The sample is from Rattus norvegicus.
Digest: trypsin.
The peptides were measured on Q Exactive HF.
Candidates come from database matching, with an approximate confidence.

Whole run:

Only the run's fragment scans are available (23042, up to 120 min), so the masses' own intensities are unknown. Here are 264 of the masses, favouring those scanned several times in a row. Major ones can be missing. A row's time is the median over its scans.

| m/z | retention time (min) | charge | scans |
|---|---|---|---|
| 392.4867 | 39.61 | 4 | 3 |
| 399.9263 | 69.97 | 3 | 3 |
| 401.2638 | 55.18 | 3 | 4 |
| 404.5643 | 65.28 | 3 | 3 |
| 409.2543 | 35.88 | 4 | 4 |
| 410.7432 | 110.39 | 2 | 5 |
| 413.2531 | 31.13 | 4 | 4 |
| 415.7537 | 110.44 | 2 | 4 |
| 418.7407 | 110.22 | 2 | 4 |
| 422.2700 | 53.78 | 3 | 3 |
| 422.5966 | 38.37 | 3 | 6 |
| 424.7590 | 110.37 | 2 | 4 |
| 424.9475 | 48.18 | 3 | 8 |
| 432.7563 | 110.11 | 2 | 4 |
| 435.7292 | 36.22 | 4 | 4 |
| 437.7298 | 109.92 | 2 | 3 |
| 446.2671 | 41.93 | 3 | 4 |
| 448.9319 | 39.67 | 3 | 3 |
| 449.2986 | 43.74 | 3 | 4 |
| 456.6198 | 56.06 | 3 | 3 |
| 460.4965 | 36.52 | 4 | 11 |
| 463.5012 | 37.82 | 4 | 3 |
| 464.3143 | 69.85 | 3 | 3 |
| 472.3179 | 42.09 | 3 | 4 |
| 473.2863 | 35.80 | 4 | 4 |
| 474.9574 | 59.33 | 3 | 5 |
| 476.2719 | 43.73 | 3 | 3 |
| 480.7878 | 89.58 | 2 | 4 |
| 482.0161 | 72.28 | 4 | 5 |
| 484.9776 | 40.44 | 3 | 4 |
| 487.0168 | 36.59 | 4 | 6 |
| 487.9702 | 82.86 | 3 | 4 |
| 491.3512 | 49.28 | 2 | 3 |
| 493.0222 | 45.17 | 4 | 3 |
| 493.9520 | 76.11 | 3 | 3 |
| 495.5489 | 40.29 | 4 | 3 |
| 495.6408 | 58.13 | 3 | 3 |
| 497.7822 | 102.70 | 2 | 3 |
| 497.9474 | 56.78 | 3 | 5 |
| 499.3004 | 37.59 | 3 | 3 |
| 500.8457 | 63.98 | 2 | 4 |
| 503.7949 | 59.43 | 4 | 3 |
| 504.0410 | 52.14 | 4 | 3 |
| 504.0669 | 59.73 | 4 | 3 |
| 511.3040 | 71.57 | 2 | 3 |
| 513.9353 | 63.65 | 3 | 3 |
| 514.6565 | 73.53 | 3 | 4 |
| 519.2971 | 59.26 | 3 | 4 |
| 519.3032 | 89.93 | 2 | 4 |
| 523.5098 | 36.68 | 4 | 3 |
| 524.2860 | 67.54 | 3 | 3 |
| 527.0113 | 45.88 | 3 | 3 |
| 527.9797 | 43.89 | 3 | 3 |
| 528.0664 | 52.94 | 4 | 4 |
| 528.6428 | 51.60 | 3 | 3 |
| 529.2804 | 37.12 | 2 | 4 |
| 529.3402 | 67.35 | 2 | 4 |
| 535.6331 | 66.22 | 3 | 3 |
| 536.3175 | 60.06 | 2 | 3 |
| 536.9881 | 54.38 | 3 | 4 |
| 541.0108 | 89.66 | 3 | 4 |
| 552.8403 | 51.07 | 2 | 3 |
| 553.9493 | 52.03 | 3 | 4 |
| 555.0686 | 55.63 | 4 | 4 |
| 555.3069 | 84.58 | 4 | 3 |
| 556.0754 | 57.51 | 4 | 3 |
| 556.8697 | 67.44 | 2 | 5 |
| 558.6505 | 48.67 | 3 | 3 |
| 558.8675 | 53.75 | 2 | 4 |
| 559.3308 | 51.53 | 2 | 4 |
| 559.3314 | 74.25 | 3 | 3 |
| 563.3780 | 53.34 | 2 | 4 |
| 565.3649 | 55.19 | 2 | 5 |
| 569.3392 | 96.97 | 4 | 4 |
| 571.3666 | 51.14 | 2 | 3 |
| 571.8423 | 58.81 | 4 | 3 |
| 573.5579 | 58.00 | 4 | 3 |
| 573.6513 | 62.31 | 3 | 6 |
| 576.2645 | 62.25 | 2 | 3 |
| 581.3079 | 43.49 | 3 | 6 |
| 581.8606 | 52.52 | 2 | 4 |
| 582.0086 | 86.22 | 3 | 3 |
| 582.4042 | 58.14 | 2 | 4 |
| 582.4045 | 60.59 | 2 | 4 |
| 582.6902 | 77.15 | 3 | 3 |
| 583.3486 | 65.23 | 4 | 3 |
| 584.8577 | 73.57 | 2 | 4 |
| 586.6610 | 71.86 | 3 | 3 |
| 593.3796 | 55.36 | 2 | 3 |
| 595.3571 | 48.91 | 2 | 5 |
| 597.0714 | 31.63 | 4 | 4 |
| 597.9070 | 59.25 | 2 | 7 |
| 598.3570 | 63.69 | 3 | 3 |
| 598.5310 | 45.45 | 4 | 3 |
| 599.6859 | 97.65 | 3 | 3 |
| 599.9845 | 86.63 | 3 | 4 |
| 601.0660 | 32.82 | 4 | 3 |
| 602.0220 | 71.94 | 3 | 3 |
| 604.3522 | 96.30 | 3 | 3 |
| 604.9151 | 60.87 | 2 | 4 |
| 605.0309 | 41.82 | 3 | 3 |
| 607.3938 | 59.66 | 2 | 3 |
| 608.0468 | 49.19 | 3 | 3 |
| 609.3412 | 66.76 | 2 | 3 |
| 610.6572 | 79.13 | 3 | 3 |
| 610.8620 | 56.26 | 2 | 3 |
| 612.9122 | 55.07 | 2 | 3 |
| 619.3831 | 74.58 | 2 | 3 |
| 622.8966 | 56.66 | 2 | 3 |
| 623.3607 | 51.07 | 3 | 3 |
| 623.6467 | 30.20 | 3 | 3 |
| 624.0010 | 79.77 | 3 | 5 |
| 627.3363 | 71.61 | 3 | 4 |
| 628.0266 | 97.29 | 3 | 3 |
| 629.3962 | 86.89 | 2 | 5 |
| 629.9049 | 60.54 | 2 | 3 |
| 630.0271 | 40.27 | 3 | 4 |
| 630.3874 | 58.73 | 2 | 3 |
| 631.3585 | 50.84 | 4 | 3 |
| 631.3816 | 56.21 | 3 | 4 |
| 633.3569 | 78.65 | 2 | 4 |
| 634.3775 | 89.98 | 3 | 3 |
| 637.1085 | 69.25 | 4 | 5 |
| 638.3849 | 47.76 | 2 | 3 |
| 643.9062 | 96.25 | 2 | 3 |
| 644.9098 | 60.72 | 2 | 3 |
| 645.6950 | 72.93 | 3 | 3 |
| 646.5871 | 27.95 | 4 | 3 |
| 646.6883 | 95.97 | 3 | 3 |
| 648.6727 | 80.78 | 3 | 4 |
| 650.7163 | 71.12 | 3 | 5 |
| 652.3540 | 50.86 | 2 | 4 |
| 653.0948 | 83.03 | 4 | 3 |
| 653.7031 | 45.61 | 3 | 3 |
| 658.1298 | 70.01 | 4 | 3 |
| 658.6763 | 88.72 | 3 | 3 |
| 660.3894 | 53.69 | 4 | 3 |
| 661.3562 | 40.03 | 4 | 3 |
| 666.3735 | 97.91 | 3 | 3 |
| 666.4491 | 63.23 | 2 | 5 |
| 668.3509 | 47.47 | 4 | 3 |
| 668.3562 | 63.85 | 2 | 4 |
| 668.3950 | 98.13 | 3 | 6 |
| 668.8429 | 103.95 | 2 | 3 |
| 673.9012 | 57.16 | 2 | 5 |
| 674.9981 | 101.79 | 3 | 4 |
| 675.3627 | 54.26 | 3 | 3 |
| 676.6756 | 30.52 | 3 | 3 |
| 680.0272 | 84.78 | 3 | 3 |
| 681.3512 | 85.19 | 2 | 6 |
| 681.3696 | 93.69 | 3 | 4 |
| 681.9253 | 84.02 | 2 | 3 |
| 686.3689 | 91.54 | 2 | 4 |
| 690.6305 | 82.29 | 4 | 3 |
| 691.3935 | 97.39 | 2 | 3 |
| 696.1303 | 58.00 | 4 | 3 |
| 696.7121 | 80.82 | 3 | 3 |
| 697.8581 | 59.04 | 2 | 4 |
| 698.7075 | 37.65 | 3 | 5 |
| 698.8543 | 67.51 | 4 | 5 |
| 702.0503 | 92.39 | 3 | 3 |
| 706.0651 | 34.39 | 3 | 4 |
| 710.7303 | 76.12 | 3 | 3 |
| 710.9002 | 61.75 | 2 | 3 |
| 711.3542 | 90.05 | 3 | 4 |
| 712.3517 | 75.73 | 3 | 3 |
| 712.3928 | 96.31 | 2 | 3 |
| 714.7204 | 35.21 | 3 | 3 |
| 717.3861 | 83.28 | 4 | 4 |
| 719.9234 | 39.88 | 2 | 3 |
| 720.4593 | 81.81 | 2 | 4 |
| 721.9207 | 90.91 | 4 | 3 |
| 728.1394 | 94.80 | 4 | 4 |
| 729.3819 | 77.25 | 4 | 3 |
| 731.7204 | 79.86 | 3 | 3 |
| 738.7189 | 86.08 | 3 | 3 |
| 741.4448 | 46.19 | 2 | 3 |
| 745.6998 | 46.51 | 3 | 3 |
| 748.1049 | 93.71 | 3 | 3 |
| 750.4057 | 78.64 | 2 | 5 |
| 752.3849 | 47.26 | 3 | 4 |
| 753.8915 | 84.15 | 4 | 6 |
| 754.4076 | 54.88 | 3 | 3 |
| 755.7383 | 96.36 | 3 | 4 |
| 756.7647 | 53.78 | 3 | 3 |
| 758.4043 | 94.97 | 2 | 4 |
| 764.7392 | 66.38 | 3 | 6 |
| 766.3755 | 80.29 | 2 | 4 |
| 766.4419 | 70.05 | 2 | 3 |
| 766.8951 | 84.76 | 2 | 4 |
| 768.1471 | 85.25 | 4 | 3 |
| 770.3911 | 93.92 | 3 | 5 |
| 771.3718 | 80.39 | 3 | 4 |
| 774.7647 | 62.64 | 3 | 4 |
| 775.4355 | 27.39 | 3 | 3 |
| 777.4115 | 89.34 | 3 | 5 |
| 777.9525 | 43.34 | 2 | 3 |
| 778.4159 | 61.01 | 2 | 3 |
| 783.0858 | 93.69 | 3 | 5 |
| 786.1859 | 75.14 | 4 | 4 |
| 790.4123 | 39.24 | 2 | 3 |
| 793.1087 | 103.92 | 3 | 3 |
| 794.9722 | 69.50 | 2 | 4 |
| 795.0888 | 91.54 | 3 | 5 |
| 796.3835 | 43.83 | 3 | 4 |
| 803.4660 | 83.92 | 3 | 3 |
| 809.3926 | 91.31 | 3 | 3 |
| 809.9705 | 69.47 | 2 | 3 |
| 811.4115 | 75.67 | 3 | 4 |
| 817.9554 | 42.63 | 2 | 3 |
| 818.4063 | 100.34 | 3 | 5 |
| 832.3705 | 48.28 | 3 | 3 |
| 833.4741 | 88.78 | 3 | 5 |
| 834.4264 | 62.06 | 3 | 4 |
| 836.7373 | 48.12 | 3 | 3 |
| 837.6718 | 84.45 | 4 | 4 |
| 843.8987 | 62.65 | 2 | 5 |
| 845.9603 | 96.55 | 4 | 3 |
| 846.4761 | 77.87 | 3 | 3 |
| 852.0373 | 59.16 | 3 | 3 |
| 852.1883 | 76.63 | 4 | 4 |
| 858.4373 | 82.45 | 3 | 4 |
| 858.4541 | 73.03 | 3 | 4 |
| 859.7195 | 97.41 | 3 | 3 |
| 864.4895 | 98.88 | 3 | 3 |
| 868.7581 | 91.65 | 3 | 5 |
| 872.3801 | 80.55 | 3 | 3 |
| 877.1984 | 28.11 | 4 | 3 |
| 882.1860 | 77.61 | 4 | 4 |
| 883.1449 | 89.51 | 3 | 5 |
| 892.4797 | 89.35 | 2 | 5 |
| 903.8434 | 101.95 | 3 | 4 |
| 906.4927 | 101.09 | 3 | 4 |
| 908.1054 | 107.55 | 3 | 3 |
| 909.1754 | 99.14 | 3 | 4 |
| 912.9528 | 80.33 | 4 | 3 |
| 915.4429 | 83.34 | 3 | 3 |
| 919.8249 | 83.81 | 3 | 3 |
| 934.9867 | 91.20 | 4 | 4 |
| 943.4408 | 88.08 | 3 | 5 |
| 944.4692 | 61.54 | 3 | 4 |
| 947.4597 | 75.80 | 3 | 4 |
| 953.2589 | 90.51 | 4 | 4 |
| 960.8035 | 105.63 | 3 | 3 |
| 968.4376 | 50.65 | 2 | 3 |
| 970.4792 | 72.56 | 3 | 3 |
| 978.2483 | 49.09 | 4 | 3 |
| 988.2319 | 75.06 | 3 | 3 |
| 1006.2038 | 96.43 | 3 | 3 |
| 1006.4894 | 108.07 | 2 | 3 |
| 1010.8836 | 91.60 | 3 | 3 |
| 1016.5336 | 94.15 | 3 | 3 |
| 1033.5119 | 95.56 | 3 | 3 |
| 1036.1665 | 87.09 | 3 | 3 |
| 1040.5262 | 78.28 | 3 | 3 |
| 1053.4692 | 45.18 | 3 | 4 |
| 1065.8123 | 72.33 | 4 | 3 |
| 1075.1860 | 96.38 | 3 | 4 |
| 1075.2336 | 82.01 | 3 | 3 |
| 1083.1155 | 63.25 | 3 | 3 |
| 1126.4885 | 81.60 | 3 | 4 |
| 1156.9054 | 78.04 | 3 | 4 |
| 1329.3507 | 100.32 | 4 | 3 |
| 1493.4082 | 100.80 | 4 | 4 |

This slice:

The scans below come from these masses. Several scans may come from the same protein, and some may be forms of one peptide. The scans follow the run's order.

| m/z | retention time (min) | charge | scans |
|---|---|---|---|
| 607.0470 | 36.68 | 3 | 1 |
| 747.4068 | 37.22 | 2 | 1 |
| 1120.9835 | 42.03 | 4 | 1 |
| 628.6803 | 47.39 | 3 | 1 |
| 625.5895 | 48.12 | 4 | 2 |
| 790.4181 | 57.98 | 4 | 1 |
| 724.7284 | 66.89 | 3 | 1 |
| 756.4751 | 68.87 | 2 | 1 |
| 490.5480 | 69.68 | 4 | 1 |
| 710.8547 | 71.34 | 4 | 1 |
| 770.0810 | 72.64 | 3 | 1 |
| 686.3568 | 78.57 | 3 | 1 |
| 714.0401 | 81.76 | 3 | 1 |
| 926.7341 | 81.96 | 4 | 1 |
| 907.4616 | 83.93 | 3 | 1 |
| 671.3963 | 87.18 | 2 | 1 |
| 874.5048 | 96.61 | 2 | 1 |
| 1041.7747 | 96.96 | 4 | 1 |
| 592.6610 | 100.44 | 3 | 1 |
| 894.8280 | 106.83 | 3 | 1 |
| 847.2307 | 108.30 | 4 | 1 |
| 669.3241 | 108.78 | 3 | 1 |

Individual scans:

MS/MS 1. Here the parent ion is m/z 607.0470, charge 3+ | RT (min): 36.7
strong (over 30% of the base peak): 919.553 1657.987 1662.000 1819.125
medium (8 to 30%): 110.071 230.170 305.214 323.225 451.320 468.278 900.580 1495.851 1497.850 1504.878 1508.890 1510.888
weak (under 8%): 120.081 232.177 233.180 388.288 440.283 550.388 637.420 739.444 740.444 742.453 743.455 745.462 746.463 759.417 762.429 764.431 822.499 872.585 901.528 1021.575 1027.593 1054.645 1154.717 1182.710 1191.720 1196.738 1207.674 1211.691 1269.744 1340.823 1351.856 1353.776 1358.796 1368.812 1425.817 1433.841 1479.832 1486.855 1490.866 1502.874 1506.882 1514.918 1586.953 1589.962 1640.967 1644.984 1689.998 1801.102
Best match: (tmtpro)-YK(tmtpro)PGQSVK(tmtpro) - 99%
What each peak is: 1819.125 -> p, 919.553 -> y_6, 900.580 -> b_2, 451.320 -> y_1, 305.214 -> whole tag, 468.278 -> b_1, 637.420 -> y_3, 1269.744 -> b_6, 1182.710 -> b_5, 1351.856 -> y_7, 1368.812 -> b_7, 822.499 -> y_5, 440.283 -> a_1, 872.585 -> a_2, 550.388 -> y_2, 1340.823 -> a_7, 1054.645 -> b_4, 1154.717 -> a_5

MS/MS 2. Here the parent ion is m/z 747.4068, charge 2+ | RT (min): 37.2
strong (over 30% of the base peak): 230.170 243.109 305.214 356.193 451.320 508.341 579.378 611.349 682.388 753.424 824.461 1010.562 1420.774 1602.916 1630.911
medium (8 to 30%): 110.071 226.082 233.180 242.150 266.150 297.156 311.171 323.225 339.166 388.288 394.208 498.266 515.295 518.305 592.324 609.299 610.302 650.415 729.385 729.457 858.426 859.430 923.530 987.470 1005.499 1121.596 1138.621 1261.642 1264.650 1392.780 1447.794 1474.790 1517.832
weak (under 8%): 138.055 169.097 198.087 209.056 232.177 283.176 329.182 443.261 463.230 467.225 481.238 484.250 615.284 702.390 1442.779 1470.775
Best match: NQLQSVAAAC(cam)K(tmtpro) - 99%
What each peak is: 824.461 -> y_5, 243.109 -> b_2, 753.424 -> y_4, 682.388 -> y_3, 611.349 -> y_2, 451.320 -> y_1, 1010.562 -> y_7, 356.193 -> b_3, 305.214 -> whole tag, 923.530 -> y_6, 226.082 -> b_2-NH3, 1138.621 -> y_8, 311.171 -> internal LQS-H2O, 339.166 -> b_3-NH3, 242.150 -> internal QL, 1121.596 -> y_8-NH3, 467.225 -> b_4-NH3, 329.182 -> internal LQS, 484.250 -> b_4

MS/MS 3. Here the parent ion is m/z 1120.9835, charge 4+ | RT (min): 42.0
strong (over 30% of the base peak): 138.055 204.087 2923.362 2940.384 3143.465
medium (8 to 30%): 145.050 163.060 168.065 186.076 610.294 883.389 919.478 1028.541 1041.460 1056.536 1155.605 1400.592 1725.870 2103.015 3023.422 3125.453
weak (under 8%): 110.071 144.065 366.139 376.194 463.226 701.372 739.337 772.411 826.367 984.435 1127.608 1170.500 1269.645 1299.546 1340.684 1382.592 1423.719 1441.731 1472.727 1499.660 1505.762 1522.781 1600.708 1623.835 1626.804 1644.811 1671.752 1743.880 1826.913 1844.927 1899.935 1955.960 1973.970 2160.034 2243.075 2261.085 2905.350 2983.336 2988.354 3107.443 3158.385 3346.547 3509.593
Best match: (tmtpro)-MHQAFHVN(HexNAc2Hex7)ATVTEEGTGSEFSGSGR - 90%
What each peak is: 3143.465 -> Y1, 2940.384 -> Y0, 204.087 -> oxonium HexNAc, 138.055 -> oxonium HexNAc fragment, 1056.536 -> b_6, 1400.592 -> y_14, 168.065 -> oxonium HexNAc-2H2O, 1041.460 -> y_11, 883.389 -> y_9, 1155.605 -> b_7, 919.478 -> b_5, 186.076 -> oxonium HexNAc-H2O, 610.294 -> y_6, 1028.541 -> a_6, 1340.684 -> b_9, 1170.500 -> y_12, 1423.719 -> b_10-H2O, 366.139 -> oxonium HexHexNAc, 1269.645 -> b_8, 3346.547 -> Y2, 1299.546 -> y_13, 826.367 -> y_8, 1600.708 -> y_16, 463.226 -> y_5, 772.411 -> b_4, 1499.660 -> y_15, 984.435 -> y_10, 1522.781 -> b_11-H2O, 739.337 -> y_7, 1623.835 -> b_12-H2O, 1671.752 -> y_17, 110.071 -> imm. H, 1899.935 -> b_14, 144.065 -> oxonium HexNAc fragment, 701.372 -> b_3, 376.194 -> y_4, 1441.731 -> b_10, 1382.592 -> y_14-H2O, 1127.608 -> a_7

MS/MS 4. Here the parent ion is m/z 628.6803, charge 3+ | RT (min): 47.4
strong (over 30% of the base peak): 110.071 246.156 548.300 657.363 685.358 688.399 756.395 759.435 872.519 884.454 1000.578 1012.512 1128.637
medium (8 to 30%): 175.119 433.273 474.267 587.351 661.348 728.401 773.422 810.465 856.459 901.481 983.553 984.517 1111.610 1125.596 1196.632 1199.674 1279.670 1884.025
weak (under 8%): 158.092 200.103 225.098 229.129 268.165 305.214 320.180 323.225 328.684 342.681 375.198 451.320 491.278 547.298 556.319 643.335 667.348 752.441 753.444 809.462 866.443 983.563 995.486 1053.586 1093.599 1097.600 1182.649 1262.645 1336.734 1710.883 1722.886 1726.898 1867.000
Best match: (tmtpro)-QDHAQQLATIVEAR - 99%
What each peak is: 685.358 -> b_3, 657.363 -> a_3, 759.435 -> y_7, 756.395 -> b_4, 884.454 -> b_5, 872.519 -> y_8, 110.071 -> imm. H, 1012.512 -> b_6, 548.300 -> b_2, 1000.578 -> y_9, 688.399 -> y_6, 246.156 -> y_2, 1128.637 -> y_10, 1199.674 -> y_11, 175.119 -> y_1, 1279.670 -> b_9-H2O, 983.553 -> y_9-NH3, 1111.610 -> y_10-NH3, 856.459 -> a_5, 984.517 -> a_6, 1125.596 -> b_7, 474.267 -> y_4, 587.351 -> y_5, 728.401 -> a_4, 433.273 -> b_1, 1884.025 -> p, 1196.632 -> b_8, 1097.600 -> a_7, 995.486 -> b_6-NH3, 1336.734 -> y_12, 667.348 -> b_3-H2O, 200.103 -> internal AQ, 305.214 -> whole tag, 229.129 -> y_2-NH3, 375.198 -> y_3, 1182.649 -> y_11-NH3, 866.443 -> b_5-H2O, 158.092 -> y_1-NH3

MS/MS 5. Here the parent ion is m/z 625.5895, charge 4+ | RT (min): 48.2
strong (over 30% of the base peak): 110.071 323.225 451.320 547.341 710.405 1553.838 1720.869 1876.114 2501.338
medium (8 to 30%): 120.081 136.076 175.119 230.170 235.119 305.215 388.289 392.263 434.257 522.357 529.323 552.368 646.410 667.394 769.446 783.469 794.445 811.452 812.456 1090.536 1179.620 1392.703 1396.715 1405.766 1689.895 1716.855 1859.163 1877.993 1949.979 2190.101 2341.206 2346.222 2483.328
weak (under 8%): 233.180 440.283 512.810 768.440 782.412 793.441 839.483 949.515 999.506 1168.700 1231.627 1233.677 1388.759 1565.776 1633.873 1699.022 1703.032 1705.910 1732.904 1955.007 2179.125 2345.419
Best match: unknown

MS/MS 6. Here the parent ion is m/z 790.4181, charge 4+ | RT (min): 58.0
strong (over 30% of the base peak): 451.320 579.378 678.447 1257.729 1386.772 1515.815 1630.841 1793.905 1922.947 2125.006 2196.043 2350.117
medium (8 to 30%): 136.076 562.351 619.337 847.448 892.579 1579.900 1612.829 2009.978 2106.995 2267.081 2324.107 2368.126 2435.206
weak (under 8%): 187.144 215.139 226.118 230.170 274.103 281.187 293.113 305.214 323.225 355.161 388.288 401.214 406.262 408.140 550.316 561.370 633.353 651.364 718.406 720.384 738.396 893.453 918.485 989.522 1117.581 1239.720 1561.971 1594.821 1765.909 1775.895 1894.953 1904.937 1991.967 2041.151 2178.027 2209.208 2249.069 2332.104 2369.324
Best match: (tmtpro)-TGSTSSK(tmtpro)EEDYESDAATIVQK(tmtpro) - 99%
What each peak is: 1630.841 -> b_10, 678.447 -> y_3, 2350.117 -> b_17-H2O, 2125.006 -> b_14, 579.378 -> y_2, 1922.947 -> b_12, 451.320 -> y_1, 1793.905 -> b_11, 1515.815 -> b_9, 2196.043 -> b_15, 1257.729 -> b_7, 1386.772 -> b_8, 2267.081 -> b_16, 562.351 -> y_2-NH3, 2368.126 -> b_17, 2009.978 -> b_13, 1612.829 -> b_10-H2O, 136.076 -> imm. Y, 2106.995 -> b_14-H2O, 892.579 -> y_5, 651.364 -> b_4, 1904.937 -> b_12-H2O, 2178.027 -> b_15-H2O, 305.214 -> whole tag, 738.396 -> b_5, 1894.953 -> a_12, 1775.895 -> b_11-H2O, 1991.967 -> b_13-H2O, 187.144 -> internal TI-CO, 720.384 -> b_5-H2O, 1765.909 -> a_11, 561.370 -> y_2-H2O, 550.316 -> b_3, 1239.720 -> b_7-H2O, 2249.069 -> b_16-H2O, 633.353 -> b_4-H2O, 293.113 -> internal YE, 215.139 -> internal TI, 406.262 -> b_1, 408.140 -> internal EDY, 274.103 -> internal SDA

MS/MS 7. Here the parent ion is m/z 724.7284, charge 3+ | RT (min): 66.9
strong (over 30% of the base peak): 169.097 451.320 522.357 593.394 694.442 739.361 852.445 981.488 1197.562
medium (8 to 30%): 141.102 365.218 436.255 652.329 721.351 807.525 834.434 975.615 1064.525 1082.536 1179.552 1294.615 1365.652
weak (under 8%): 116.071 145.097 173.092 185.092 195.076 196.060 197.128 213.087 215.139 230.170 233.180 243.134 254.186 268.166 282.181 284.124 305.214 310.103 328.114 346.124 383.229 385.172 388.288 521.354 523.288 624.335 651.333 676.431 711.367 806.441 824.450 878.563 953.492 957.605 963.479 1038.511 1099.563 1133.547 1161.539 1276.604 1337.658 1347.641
Best match: (tmtpro)-MSESLETDPAITAAK(tmtpro) - 99%
What each peak is: 1197.562 -> b_8, 694.442 -> y_4, 522.357 -> y_2, 739.361 -> b_4, 852.445 -> b_5, 981.488 -> b_6, 593.394 -> y_3, 451.320 -> y_1, 169.097 -> internal PA, 721.351 -> b_4-H2O, 1179.552 -> b_8-H2O, 834.434 -> b_5-H2O, 652.329 -> b_3, 1082.536 -> b_7, 1365.652 -> b_10, 141.102 -> internal PA-CO, 1064.525 -> b_7-H2O, 975.615 -> y_7, 807.525 -> y_5, 436.255 -> b_1, 1294.615 -> b_9, 282.181 -> internal PAI, 284.124 -> internal DPA, 213.087 -> internal DP, 824.450 -> a_5, 523.288 -> b_2, 1347.641 -> b_10-H2O, 878.563 -> y_6, 305.214 -> whole tag, 383.229 -> internal PAIT, 215.139 -> internal IT, 145.097 -> internal TA-CO, 243.134 -> internal LE, 328.114 -> internal ETD-H2O, 963.479 -> b_6-H2O, 953.492 -> a_6, 1276.604 -> b_9-H2O, 676.431 -> y_4-H2O, 711.367 -> a_4, 173.092 -> internal TA, 385.172 -> internal TDPA, 185.092 -> internal DP-CO, 346.124 -> internal ETD, 957.605 -> y_7-H2O, 1337.658 -> a_10, 197.128 -> internal IT-H2O, 624.335 -> a_3

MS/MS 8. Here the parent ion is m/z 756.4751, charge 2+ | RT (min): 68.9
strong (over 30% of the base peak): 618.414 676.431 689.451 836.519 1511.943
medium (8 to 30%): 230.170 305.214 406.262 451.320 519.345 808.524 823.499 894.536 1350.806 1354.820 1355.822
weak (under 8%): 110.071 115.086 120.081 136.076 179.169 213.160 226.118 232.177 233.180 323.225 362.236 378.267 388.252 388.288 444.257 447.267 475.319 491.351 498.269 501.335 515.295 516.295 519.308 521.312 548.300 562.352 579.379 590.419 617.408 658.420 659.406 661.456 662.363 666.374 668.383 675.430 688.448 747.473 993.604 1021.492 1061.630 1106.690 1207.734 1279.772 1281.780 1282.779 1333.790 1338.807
Best match: (tmtpro)-TLVAFPQK(tmtpro) - 99%
What each peak is: 676.431 -> y_3, 689.451 -> b_4, 1511.943 -> p, 836.519 -> b_5, 618.414 -> b_3, 519.345 -> b_2, 823.499 -> y_4, 406.262 -> b_1, 451.320 -> y_1, 894.536 -> y_5, 808.524 -> a_5, 305.214 -> whole tag, 993.604 -> y_6, 590.419 -> a_3, 1106.690 -> y_7, 501.335 -> b_2-H2O, 491.351 -> a_2, 579.379 -> y_2, 120.081 -> imm. F, 1061.630 -> b_7, 378.267 -> a_1, 661.456 -> a_4, 562.352 -> y_2-NH3, 226.118 -> internal PQ, 747.473 -> p-H2O^2, 659.406 -> y_3-NH3, 658.420 -> y_3-H2O, 213.160 -> internal LV

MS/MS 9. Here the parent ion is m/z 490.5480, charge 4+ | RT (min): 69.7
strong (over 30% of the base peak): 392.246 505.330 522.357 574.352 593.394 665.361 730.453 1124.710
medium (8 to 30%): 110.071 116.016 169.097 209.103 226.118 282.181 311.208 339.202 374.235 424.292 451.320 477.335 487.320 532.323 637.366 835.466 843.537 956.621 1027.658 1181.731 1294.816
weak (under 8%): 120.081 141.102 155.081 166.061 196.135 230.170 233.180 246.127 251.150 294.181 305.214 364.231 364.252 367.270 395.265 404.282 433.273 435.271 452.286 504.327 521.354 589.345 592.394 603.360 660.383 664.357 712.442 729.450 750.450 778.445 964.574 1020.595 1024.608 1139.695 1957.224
Best match: (tmtpro)-SLC(cam)LGPALIHAAK(tmtpro) - 99%
What each peak is: 730.453 -> y_4, 665.361 -> b_3, 505.330 -> b_2, 522.357 -> y_2, 593.394 -> y_3, 392.246 -> b_1, 1124.710 -> y_8, 451.320 -> y_1, 1181.731 -> y_9, 110.071 -> imm. H, 282.181 -> internal PAL, 843.537 -> y_5, 637.366 -> a_3, 1027.658 -> y_7, 169.097 -> internal PA, 339.202 -> internal LGPA, 226.118 -> internal GPA, 532.323 -> internal PALIH, 477.335 -> a_2, 1294.816 -> y_10, 956.621 -> y_6, 487.320 -> b_2-H2O, 209.103 -> internal HA, 835.466 -> b_5, 305.214 -> whole tag, 603.360 -> internal PALIHA, 251.150 -> internal IH, 155.081 -> internal GP, 778.445 -> b_4, 395.265 -> internal PALI, 141.102 -> internal PA-CO, 364.231 -> internal LIH, 435.271 -> internal ALIH, 364.252 -> a_1, 750.450 -> a_4, 712.442 -> y_4-H2O

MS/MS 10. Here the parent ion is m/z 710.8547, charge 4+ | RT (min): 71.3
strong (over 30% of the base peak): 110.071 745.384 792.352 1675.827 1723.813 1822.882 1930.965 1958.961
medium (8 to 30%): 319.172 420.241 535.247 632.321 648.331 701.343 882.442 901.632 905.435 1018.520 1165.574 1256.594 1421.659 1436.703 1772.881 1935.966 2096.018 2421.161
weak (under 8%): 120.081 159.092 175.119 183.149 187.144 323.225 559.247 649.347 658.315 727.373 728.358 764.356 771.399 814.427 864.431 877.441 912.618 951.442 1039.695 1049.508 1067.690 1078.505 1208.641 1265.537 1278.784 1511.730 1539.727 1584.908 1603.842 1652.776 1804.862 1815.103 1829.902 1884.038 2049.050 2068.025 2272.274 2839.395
Best match: (tmtpro)-DPDC(cam)LLVATDRDPWHPLTDGSR - 99%
What each peak is: 745.384 -> y_7, 110.071 -> imm. H, 1675.827 -> b_12, 1822.882 -> y_16, 1958.961 -> b_14, 1930.965 -> a_14, 792.352 -> b_4, 1723.813 -> y_15, 420.241 -> b_1, 319.172 -> y_3, 1935.966 -> y_17, 632.321 -> b_3, 905.435 -> b_5, 1165.574 -> y_10, 535.247 -> y_5, 882.442 -> y_8, 648.331 -> y_6, 2421.161 -> y_21, 1436.703 -> y_12, 1018.520 -> b_6, 1772.881 -> b_13, 2096.018 -> b_15, 1652.776 -> y_14, 2068.025 -> a_15, 864.431 -> y_8-H2O, 175.119 -> y_1, 1804.862 -> y_16-H2O, 727.373 -> y_7-H2O, 2049.050 -> y_18, 877.441 -> a_5, 764.356 -> a_4, 728.358 -> y_7-NH3, 159.092 -> imm. W

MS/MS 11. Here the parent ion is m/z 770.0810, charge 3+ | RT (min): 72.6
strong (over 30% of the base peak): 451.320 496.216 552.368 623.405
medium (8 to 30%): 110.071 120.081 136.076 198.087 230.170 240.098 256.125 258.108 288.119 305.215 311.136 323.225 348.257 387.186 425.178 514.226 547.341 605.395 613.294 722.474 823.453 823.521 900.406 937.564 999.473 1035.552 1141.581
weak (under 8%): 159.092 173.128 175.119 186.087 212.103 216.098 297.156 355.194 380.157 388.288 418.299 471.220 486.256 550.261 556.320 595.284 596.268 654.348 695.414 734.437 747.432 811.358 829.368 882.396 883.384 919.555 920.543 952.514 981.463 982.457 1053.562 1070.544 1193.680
Best match: EQANAVSEAVVSSVNTVATK(tmtpro) - 99%
What each peak is: 623.405 -> y_3, 552.368 -> y_2, 451.320 -> y_1, 496.216 -> b_5-H2O, 722.474 -> y_4, 900.406 -> b_9, 999.473 -> b_10, 240.098 -> b_2-H2O, 937.564 -> y_6, 605.395 -> y_3-H2O, 387.186 -> internal AVSE, 258.108 -> b_2, 823.521 -> y_5, 305.215 -> whole tag, 613.294 -> b_6, 288.119 -> internal SEA, 311.136 -> b_3-H2O, 514.226 -> b_5, 198.087 -> internal NT-H2O, 425.178 -> b_4-H2O, 216.098 -> internal NT, 920.543 -> y_6-NH3, 882.396 -> b_9-H2O, 595.284 -> b_6-H2O, 919.555 -> y_6-H2O, 829.368 -> b_8, 883.384 -> b_9-NH3, 186.087 -> internal AN, 1193.680 -> y_9-NH3, 982.457 -> b_10-NH3, 596.268 -> b_6-NH3, 811.358 -> b_8-H2O, 981.463 -> b_10-H2O

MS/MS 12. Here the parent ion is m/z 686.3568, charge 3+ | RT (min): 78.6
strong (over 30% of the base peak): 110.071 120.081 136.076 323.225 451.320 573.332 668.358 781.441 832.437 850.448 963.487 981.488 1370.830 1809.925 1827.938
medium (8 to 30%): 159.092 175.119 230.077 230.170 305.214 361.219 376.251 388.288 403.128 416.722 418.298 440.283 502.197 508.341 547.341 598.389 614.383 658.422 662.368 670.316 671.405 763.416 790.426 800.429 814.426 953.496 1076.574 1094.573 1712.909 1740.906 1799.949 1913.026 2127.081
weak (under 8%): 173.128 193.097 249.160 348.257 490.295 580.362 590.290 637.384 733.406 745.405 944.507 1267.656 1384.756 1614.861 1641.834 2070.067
Best match: (tmtpro)-IEDTSMIYIPNDSVR - 99%
What each peak is: 136.076 -> imm. Y, 963.487 -> y_8, 850.448 -> b_5, 981.488 -> b_6, 832.437 -> b_5-H2O, 800.429 -> y_7, 1094.573 -> b_7, 305.214 -> whole tag, 662.368 -> b_3, 361.219 -> y_3, 1076.574 -> y_9, 418.298 -> b_1, 175.119 -> y_1, 763.416 -> b_4, 547.341 -> b_2, 953.496 -> a_6, 670.316 -> y_6-NH3, 590.290 -> y_5, 745.405 -> b_4-H2O

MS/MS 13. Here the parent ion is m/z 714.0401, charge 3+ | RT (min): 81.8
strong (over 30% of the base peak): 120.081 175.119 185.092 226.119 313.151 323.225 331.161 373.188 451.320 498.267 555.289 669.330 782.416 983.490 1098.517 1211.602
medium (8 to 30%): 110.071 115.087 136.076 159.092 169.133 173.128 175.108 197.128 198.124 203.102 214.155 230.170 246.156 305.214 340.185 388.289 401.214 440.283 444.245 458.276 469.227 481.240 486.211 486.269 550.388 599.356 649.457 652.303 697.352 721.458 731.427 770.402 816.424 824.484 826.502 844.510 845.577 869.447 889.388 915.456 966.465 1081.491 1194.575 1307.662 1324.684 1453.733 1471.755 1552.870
Best match: TTQIPQFILDNSLNGPPER - 99%
What each peak is: 669.330 -> y_6, 555.289 -> y_5, 120.081 -> imm. F, 226.119 -> internal PQ, 373.188 -> internal PQF, 1211.602 -> y_11, 1098.517 -> y_10, 313.151 -> b_3-H2O, 983.490 -> y_9, 175.119 -> y_1, 498.267 -> y_4, 782.416 -> y_7, 331.161 -> b_3, 185.092 -> b_2-H2O, 869.447 -> y_8, 486.269 -> internal IPQF, 1194.575 -> y_11-NH3, 816.424 -> b_7, 1081.491 -> y_10-NH3, 652.303 -> y_6-NH3, 444.245 -> b_4, 1324.684 -> y_12, 966.465 -> y_9-NH3, 481.240 -> y_4-NH3, 401.214 -> y_3, 1453.733 -> y_13-H2O, 599.356 -> internal PQFIL, 198.124 -> internal PQ-CO, 1307.662 -> y_12-NH3, 175.108 -> a_2, 203.102 -> b_2

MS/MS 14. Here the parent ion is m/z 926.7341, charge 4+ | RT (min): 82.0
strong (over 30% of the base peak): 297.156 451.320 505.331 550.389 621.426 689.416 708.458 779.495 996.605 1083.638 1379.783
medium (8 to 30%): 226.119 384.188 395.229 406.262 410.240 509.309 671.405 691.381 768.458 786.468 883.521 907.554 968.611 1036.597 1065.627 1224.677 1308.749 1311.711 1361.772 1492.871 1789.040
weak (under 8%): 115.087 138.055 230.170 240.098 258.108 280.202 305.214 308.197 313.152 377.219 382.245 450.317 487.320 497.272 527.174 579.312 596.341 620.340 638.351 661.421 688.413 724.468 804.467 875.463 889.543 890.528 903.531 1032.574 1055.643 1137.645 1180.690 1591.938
Best match: (tmtpro)-TVPSPPISPQALVEGENDEQSSTEQASAVK(tmtpro) - 99%
What each peak is: 1083.638 -> b_8, 451.320 -> y_1, 689.416 -> b_4, 550.389 -> y_2, 708.458 -> y_4, 1379.783 -> b_11, 505.331 -> b_2, 996.605 -> b_7, 779.495 -> y_5, 621.426 -> y_3, 297.156 -> internal PQA, 671.405 -> b_4-H2O, 226.119 -> internal PQ, 1065.627 -> b_8-H2O, 907.554 -> y_6, 406.262 -> b_1, 395.229 -> internal SPPI, 410.240 -> internal PQAL, 1492.871 -> b_12, 1308.749 -> b_10, 1311.711 -> y_10, 1036.597 -> y_7, 968.611 -> a_7, 768.458 -> b_5-H2O, 786.468 -> b_5, 1361.772 -> b_11-H2O, 509.309 -> internal PQALV, 384.188 -> internal SPQA, 883.521 -> b_6, 1224.677 -> y_9, 1137.645 -> y_8, 661.421 -> a_4, 620.340 -> internal PPISPQ, 638.351 -> internal PQALVE, 313.152 -> internal SPQ, 240.098 -> internal EQ-H2O, 308.197 -> internal PPI, 1055.643 -> a_8, 890.528 -> y_6-NH3, 487.320 -> b_2-H2O, 1591.938 -> b_13, 889.543 -> y_6-H2O, 305.214 -> whole tag, 1180.690 -> b_9, 258.108 -> internal EQ, 579.312 -> internal PSPPIS

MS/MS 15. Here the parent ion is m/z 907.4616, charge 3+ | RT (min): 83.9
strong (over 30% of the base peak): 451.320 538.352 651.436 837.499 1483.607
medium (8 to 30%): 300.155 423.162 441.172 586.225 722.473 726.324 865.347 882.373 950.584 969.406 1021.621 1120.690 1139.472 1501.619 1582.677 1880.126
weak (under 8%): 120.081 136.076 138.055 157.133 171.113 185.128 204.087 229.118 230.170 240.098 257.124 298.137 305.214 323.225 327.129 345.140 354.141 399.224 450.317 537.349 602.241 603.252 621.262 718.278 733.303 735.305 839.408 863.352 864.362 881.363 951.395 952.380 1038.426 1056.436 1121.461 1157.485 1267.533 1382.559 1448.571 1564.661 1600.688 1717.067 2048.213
Best match: QQNSYGGFSSTQDTVVALDALSK(tmtpro) - 99%
What each peak is: 538.352 -> y_2, 451.320 -> y_1, 651.436 -> y_3, 837.499 -> y_5, 1483.607 -> b_14-H2O, 722.473 -> y_4, 1501.619 -> b_14, 1582.677 -> b_15-H2O, 1021.621 -> y_7, 950.584 -> y_6, 882.373 -> b_8, 300.155 -> internal ALD, 865.347 -> b_8-NH3, 1139.472 -> b_11-H2O, 1120.690 -> y_8, 441.172 -> b_4-NH3, 969.406 -> b_9, 621.262 -> b_5, 864.362 -> b_8-H2O, 327.129 -> internal TQD-H2O, 951.395 -> b_9-H2O, 120.081 -> imm. F, 603.252 -> b_5-H2O, 257.124 -> b_2, 952.380 -> b_9-NH3, 1267.533 -> b_12-H2O, 718.278 -> b_7-NH3, 1056.436 -> b_10, 1600.688 -> b_15, 1382.559 -> b_13-H2O, 735.305 -> b_7, 136.076 -> imm. Y, 1157.485 -> b_11, 345.140 -> internal TQD, 354.141 -> b_3-NH3, 305.214 -> whole tag, 240.098 -> b_2-NH3, 157.133 -> internal AL-CO, 399.224 -> internal VALD, 171.113 -> internal VA, 229.118 -> internal LD, 1038.426 -> b_10-H2O, 185.128 -> internal AL

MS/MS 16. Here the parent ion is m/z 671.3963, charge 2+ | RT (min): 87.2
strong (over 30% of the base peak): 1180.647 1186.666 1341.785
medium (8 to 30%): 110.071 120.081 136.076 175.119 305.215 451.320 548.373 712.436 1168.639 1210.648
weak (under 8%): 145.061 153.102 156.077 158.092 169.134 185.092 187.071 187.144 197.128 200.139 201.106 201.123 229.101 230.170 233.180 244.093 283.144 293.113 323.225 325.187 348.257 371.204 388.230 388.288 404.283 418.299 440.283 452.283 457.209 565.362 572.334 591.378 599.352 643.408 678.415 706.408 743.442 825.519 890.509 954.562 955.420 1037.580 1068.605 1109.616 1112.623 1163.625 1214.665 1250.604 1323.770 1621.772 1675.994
Best match: (tmtpro)-FFLLENVR - 99%
What each peak is: 1341.785 -> p, 120.081 -> imm. F, 175.119 -> y_1, 712.436 -> b_3, 305.215 -> whole tag, 599.352 -> b_2, 388.230 -> y_3, 890.509 -> y_7, 825.519 -> b_4, 954.562 -> b_5, 452.283 -> b_1, 1068.605 -> b_6, 743.442 -> y_6, 371.204 -> y_3-NH3, 158.092 -> y_1-NH3

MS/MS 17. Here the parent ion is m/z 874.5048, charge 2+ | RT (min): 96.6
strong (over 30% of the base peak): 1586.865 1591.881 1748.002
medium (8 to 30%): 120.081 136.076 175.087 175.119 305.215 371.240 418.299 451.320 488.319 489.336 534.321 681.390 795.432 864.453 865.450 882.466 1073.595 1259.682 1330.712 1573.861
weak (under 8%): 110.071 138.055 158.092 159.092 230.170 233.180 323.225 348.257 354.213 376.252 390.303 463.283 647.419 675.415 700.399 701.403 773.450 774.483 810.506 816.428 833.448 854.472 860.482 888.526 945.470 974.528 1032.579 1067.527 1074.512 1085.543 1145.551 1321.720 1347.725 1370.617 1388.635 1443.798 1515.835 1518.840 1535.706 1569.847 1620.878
Best match: (tmtpro)-LAWVNSGLDSILR - 99%
What each peak is: 1748.002 -> p, 488.319 -> y_4, 1330.712 -> y_12, 418.299 -> b_1, 175.119 -> y_1, 489.336 -> b_2, 1259.682 -> y_11, 305.215 -> whole tag, 1073.595 -> y_10, 675.415 -> b_3, 774.483 -> b_4, 974.528 -> y_9, 390.303 -> a_1, 888.526 -> b_5, 860.482 -> y_8, 1032.579 -> b_7, 647.419 -> a_3, 159.092 -> imm. W, 158.092 -> y_1-NH3, 1347.725 -> b_10, 773.450 -> y_7

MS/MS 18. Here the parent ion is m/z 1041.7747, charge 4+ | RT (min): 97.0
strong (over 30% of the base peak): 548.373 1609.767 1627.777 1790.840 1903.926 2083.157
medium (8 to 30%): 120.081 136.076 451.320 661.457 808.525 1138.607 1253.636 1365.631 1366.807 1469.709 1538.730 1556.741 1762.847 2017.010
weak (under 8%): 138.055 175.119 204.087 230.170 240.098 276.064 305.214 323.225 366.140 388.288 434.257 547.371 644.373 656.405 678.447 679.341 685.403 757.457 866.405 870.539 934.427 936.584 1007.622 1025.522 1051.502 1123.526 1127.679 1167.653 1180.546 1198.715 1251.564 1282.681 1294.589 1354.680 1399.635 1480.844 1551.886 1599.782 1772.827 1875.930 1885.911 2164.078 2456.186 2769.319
Best match: (tmtpro)-ELHPDEIDTDSAYILFYEQQGIDC(cam)AQFLPK(tmtpro) - 99%
What each peak is: 548.373 -> y_2, 1790.840 -> b_13, 1627.777 -> b_12, 1903.926 -> b_14, 1609.767 -> b_12-H2O, 2017.010 -> b_15, 1469.709 -> b_10, 1556.741 -> b_11, 1538.730 -> b_11-H2O, 1762.847 -> a_13, 661.457 -> y_3, 451.320 -> y_1, 1253.636 -> b_8, 808.525 -> y_4, 136.076 -> imm. Y, 1138.607 -> b_7, 120.081 -> imm. F, 2164.078 -> b_16, 1025.522 -> b_6, 1772.827 -> b_13-H2O, 1599.782 -> a_12, 1282.681 -> y_8, 936.584 -> y_5, 1875.930 -> a_14, 1354.680 -> b_9, 305.214 -> whole tag, 1167.653 -> y_7, 1885.911 -> b_14-H2O, 1007.622 -> y_6, 276.064 -> internal DC(cam), 656.405 -> a_3, 2769.319 -> b_21, 434.257 -> b_1, 2456.186 -> b_18

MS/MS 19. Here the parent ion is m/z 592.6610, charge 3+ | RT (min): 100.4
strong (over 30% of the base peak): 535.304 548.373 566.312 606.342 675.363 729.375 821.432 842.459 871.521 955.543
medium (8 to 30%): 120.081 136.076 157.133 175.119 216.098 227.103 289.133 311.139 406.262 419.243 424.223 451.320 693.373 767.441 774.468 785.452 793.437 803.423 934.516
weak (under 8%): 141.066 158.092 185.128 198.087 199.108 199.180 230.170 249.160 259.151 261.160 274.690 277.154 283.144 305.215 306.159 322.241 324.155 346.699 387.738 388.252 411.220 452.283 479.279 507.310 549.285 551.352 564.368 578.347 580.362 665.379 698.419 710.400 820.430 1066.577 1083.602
Best match: (tmtpro)-TEASQLLYFLMR - 99%
What each peak is: 729.375 -> y_5, 842.459 -> y_6, 821.432 -> b_5, 606.342 -> b_3, 535.304 -> b_2, 675.363 -> b_4-H2O, 566.312 -> y_4, 955.543 -> y_7, 693.373 -> b_4, 803.423 -> b_5-H2O, 934.516 -> b_6, 136.076 -> imm. Y, 175.119 -> y_1, 120.081 -> imm. F, 793.437 -> a_5, 419.243 -> y_3, 406.262 -> b_1, 289.133 -> y_2-NH3, 424.223 -> internal LYF, 311.139 -> internal YF, 216.098 -> internal SQ, 306.159 -> y_2, 283.144 -> internal YF-CO, 277.154 -> internal LY, 305.215 -> whole tag, 1066.577 -> y_8-NH3, 578.347 -> a_3, 249.160 -> internal LY-CO, 158.092 -> y_1-NH3, 198.087 -> internal SQ-H2O, 1083.602 -> y_8, 549.285 -> y_4-NH3, 665.379 -> a_4, 507.310 -> a_2, 261.160 -> internal FL

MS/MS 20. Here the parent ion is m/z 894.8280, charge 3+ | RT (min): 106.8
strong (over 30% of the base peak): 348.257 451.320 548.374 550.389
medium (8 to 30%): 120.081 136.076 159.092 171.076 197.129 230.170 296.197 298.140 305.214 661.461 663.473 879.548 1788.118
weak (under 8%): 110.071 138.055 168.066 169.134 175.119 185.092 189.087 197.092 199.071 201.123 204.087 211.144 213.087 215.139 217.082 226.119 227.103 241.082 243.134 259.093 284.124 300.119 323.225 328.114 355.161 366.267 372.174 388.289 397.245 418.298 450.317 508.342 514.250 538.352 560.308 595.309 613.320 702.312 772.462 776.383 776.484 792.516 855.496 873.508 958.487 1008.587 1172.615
Best match: TSEPVVYSLITLLEEESEIVK(tmtpro) - 99%
What each peak is: 451.320 -> y_1, 550.389 -> y_2, 663.473 -> y_3, 879.548 -> y_5, 136.076 -> imm. Y, 197.129 -> internal PV, 305.214 -> whole tag, 296.197 -> internal PVV, 171.076 -> b_2-H2O, 259.093 -> internal EE, 300.119 -> b_3-H2O, 169.134 -> internal PV-CO, 613.320 -> b_6, 792.516 -> y_4, 243.134 -> internal LE, 215.139 -> internal IT, 372.174 -> internal LEE, 241.082 -> internal EE-H2O, 514.250 -> b_5, 199.071 -> internal SE-H2O, 1172.615 -> b_11-H2O, 958.487 -> b_9-H2O, 1008.587 -> y_6, 595.309 -> b_6-H2O, 776.383 -> b_7, 217.082 -> internal SE, 201.123 -> internal SL, 227.103 -> internal EP, 189.087 -> b_2

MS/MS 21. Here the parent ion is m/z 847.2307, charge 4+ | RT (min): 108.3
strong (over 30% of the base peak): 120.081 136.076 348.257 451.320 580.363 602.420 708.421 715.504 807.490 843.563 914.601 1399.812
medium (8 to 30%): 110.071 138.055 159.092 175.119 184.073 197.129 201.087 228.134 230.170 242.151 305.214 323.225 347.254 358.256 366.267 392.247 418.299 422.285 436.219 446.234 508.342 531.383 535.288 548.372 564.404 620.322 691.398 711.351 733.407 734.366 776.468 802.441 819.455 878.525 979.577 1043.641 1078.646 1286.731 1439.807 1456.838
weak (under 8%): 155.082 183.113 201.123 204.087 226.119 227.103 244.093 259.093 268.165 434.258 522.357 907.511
Best match: (tmtpro)-LLALQAEENLGM(ox)VMIFTLVTAVQEK(tmtpro) - 75%; (tmtpro)-LLALQAEENLGMVM(ox)IFTLVTAVQEK(tmtpro) - 25%
Localization is not certain.
What each peak is, taking the likeliest candidate: 451.320 -> y_1, 120.081 -> imm. F, 602.420 -> b_3, 914.601 -> b_6, 708.421 -> y_3, 1399.812 -> b_10, 843.563 -> b_5, 715.504 -> b_4, 580.363 -> y_2, 807.490 -> y_4, 979.577 -> y_6, 305.214 -> whole tag, 1456.838 -> b_11, 1043.641 -> b_7, 691.398 -> y_3-NH3, 228.134 -> internal NL, 418.299 -> b_1, 531.383 -> b_2, 242.151 -> internal LQ, 1439.807 -> b_11-NH3, 878.525 -> y_5, 1286.731 -> b_9, 1078.646 -> y_7, 201.087 -> internal AE, 244.093 -> internal EN, 183.113 -> internal VT-H2O, 259.093 -> internal EE, 201.123 -> internal VT

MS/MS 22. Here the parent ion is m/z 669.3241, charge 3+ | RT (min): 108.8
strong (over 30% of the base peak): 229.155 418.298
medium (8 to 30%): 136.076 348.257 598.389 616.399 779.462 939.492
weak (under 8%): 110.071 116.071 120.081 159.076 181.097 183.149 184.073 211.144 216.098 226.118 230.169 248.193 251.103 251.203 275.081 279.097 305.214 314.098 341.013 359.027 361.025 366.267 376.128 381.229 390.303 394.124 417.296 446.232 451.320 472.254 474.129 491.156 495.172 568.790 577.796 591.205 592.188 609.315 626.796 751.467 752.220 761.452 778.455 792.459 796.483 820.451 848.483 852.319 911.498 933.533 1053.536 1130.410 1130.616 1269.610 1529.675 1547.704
Best match: (tmtpro)-LPTYC(cam)NTDYDMVPL - 99%
What each peak is: 229.155 -> y_2, 418.298 -> b_1, 779.462 -> b_4, 136.076 -> imm. Y, 616.399 -> b_3, 939.492 -> b_5, 598.389 -> b_3-H2O, 390.303 -> a_1, 751.467 -> a_4, 1053.536 -> b_6, 216.098 -> internal NT, 275.081 -> internal C(cam)N, 761.452 -> b_4-H2O, 394.124 -> internal DYD, 305.214 -> whole tag, 279.097 -> internal DY, 1269.610 -> b_8, 911.498 -> a_5, 1547.704 -> b_10, 491.156 -> internal C(cam)NTD, 251.103 -> internal DY-CO, 495.172 -> internal TDYD, 211.144 -> y_2-H2O, 376.128 -> internal C(cam)NT

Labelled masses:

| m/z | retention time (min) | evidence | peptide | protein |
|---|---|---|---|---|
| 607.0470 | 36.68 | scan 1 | (tmtpro)-YK(tmtpro)PGQSVK(tmtpro) | A1i3 (or a close relative) |
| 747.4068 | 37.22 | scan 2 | NQLQSVAAAC(cam)K(tmtpro) | Ubr4 |
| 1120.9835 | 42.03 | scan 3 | (tmtpro)-MHQAFHVN(HexNAc2Hex7)ATVTEEGTGSEFSGSGR | A1i3 (or a close relative) |
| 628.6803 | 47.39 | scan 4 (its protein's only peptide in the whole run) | (tmtpro)-QDHAQQLATIVEAR | Numa1 (rests on one peptide) |
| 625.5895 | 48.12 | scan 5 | no label | - |
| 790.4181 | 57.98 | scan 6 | (tmtpro)-TGSTSSK(tmtpro)EEDYESDAATIVQK(tmtpro) | Ubr4 |
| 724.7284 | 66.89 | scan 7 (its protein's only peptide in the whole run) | (tmtpro)-MSESLETDPAITAAK(tmtpro) | Rab3c (rests on one peptide) |
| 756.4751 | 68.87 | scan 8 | (tmtpro)-TLVAFPQK(tmtpro) | Ndufv3 |
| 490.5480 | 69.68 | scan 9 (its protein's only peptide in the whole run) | (tmtpro)-SLC(cam)LGPALIHAAK(tmtpro) | Sdhc (rests on one peptide) |
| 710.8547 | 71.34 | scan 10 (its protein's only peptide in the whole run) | (tmtpro)-DPDC(cam)LLVATDRDPWHPLTDGSR | Pdxp (rests on one peptide) |
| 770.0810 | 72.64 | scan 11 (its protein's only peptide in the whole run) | EQANAVSEAVVSSVNTVATK(tmtpro) | Sncg (rests on one peptide) |
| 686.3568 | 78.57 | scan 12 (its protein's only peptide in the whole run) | (tmtpro)-IEDTSMIYIPNDSVR | Fig4 (rests on one peptide) |
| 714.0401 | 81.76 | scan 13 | TTQIPQFILDNSLNGPPER | Dhx57 |
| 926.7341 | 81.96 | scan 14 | (tmtpro)-TVPSPPISPQALVEGENDEQSSTEQASAVK(tmtpro) | Ubr4 |
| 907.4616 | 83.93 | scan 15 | QQNSYGGFSSTQDTVVALDALSK(tmtpro) | A1i3 |
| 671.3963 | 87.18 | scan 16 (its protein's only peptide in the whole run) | (tmtpro)-FFLLENVR | Dnmt1 (rests on one peptide) |
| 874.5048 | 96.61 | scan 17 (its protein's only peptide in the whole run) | (tmtpro)-LAWVNSGLDSILR | Il6st (rests on one peptide) |
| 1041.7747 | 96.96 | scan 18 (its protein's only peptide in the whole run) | (tmtpro)-ELHPDEIDTDSAYILFYEQQGIDC(cam)AQFLPK(tmtpro) | Usp32 (rests on one peptide) |
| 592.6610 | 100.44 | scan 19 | (tmtpro)-TEASQLLYFLMR | Dock9 |
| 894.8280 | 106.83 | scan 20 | TSEPVVYSLITLLEEESEIVK(tmtpro) | Dhx57 |
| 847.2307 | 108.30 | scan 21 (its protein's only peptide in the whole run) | (tmtpro)-LLALQAEENLGM(ox)VMIFTLVTAVQEK(tmtpro) (site uncertain) | Rwdd1 (rests on one peptide) |
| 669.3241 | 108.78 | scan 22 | (tmtpro)-LPTYC(cam)NTDYDMVPL | A1i3 |

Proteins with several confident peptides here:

- Scans 1, 3, 15 and 22: 4 peptides of Alpha-1-inhibitor 3 (A1i3, P14046). These scans cover residues 138-145, 314-338, 674-687 and 1244-1266 of its 1477 residues. 2 of the peptides could also come from a close relative.
- Scans 2, 6 and 14: 3 peptides of E3 ubiquitin-protein ligase UBR4 (Ubr4, Q2TL32). These scans cover residues 95-105, 205-234 and 360-380 of its 5194 residues.
- Scans 13 and 20: 2 peptides of RNA helicase (Dhx57, A0A0G2JZH9). These scans cover residues 501-521 and 673-691 of its 1486 residues.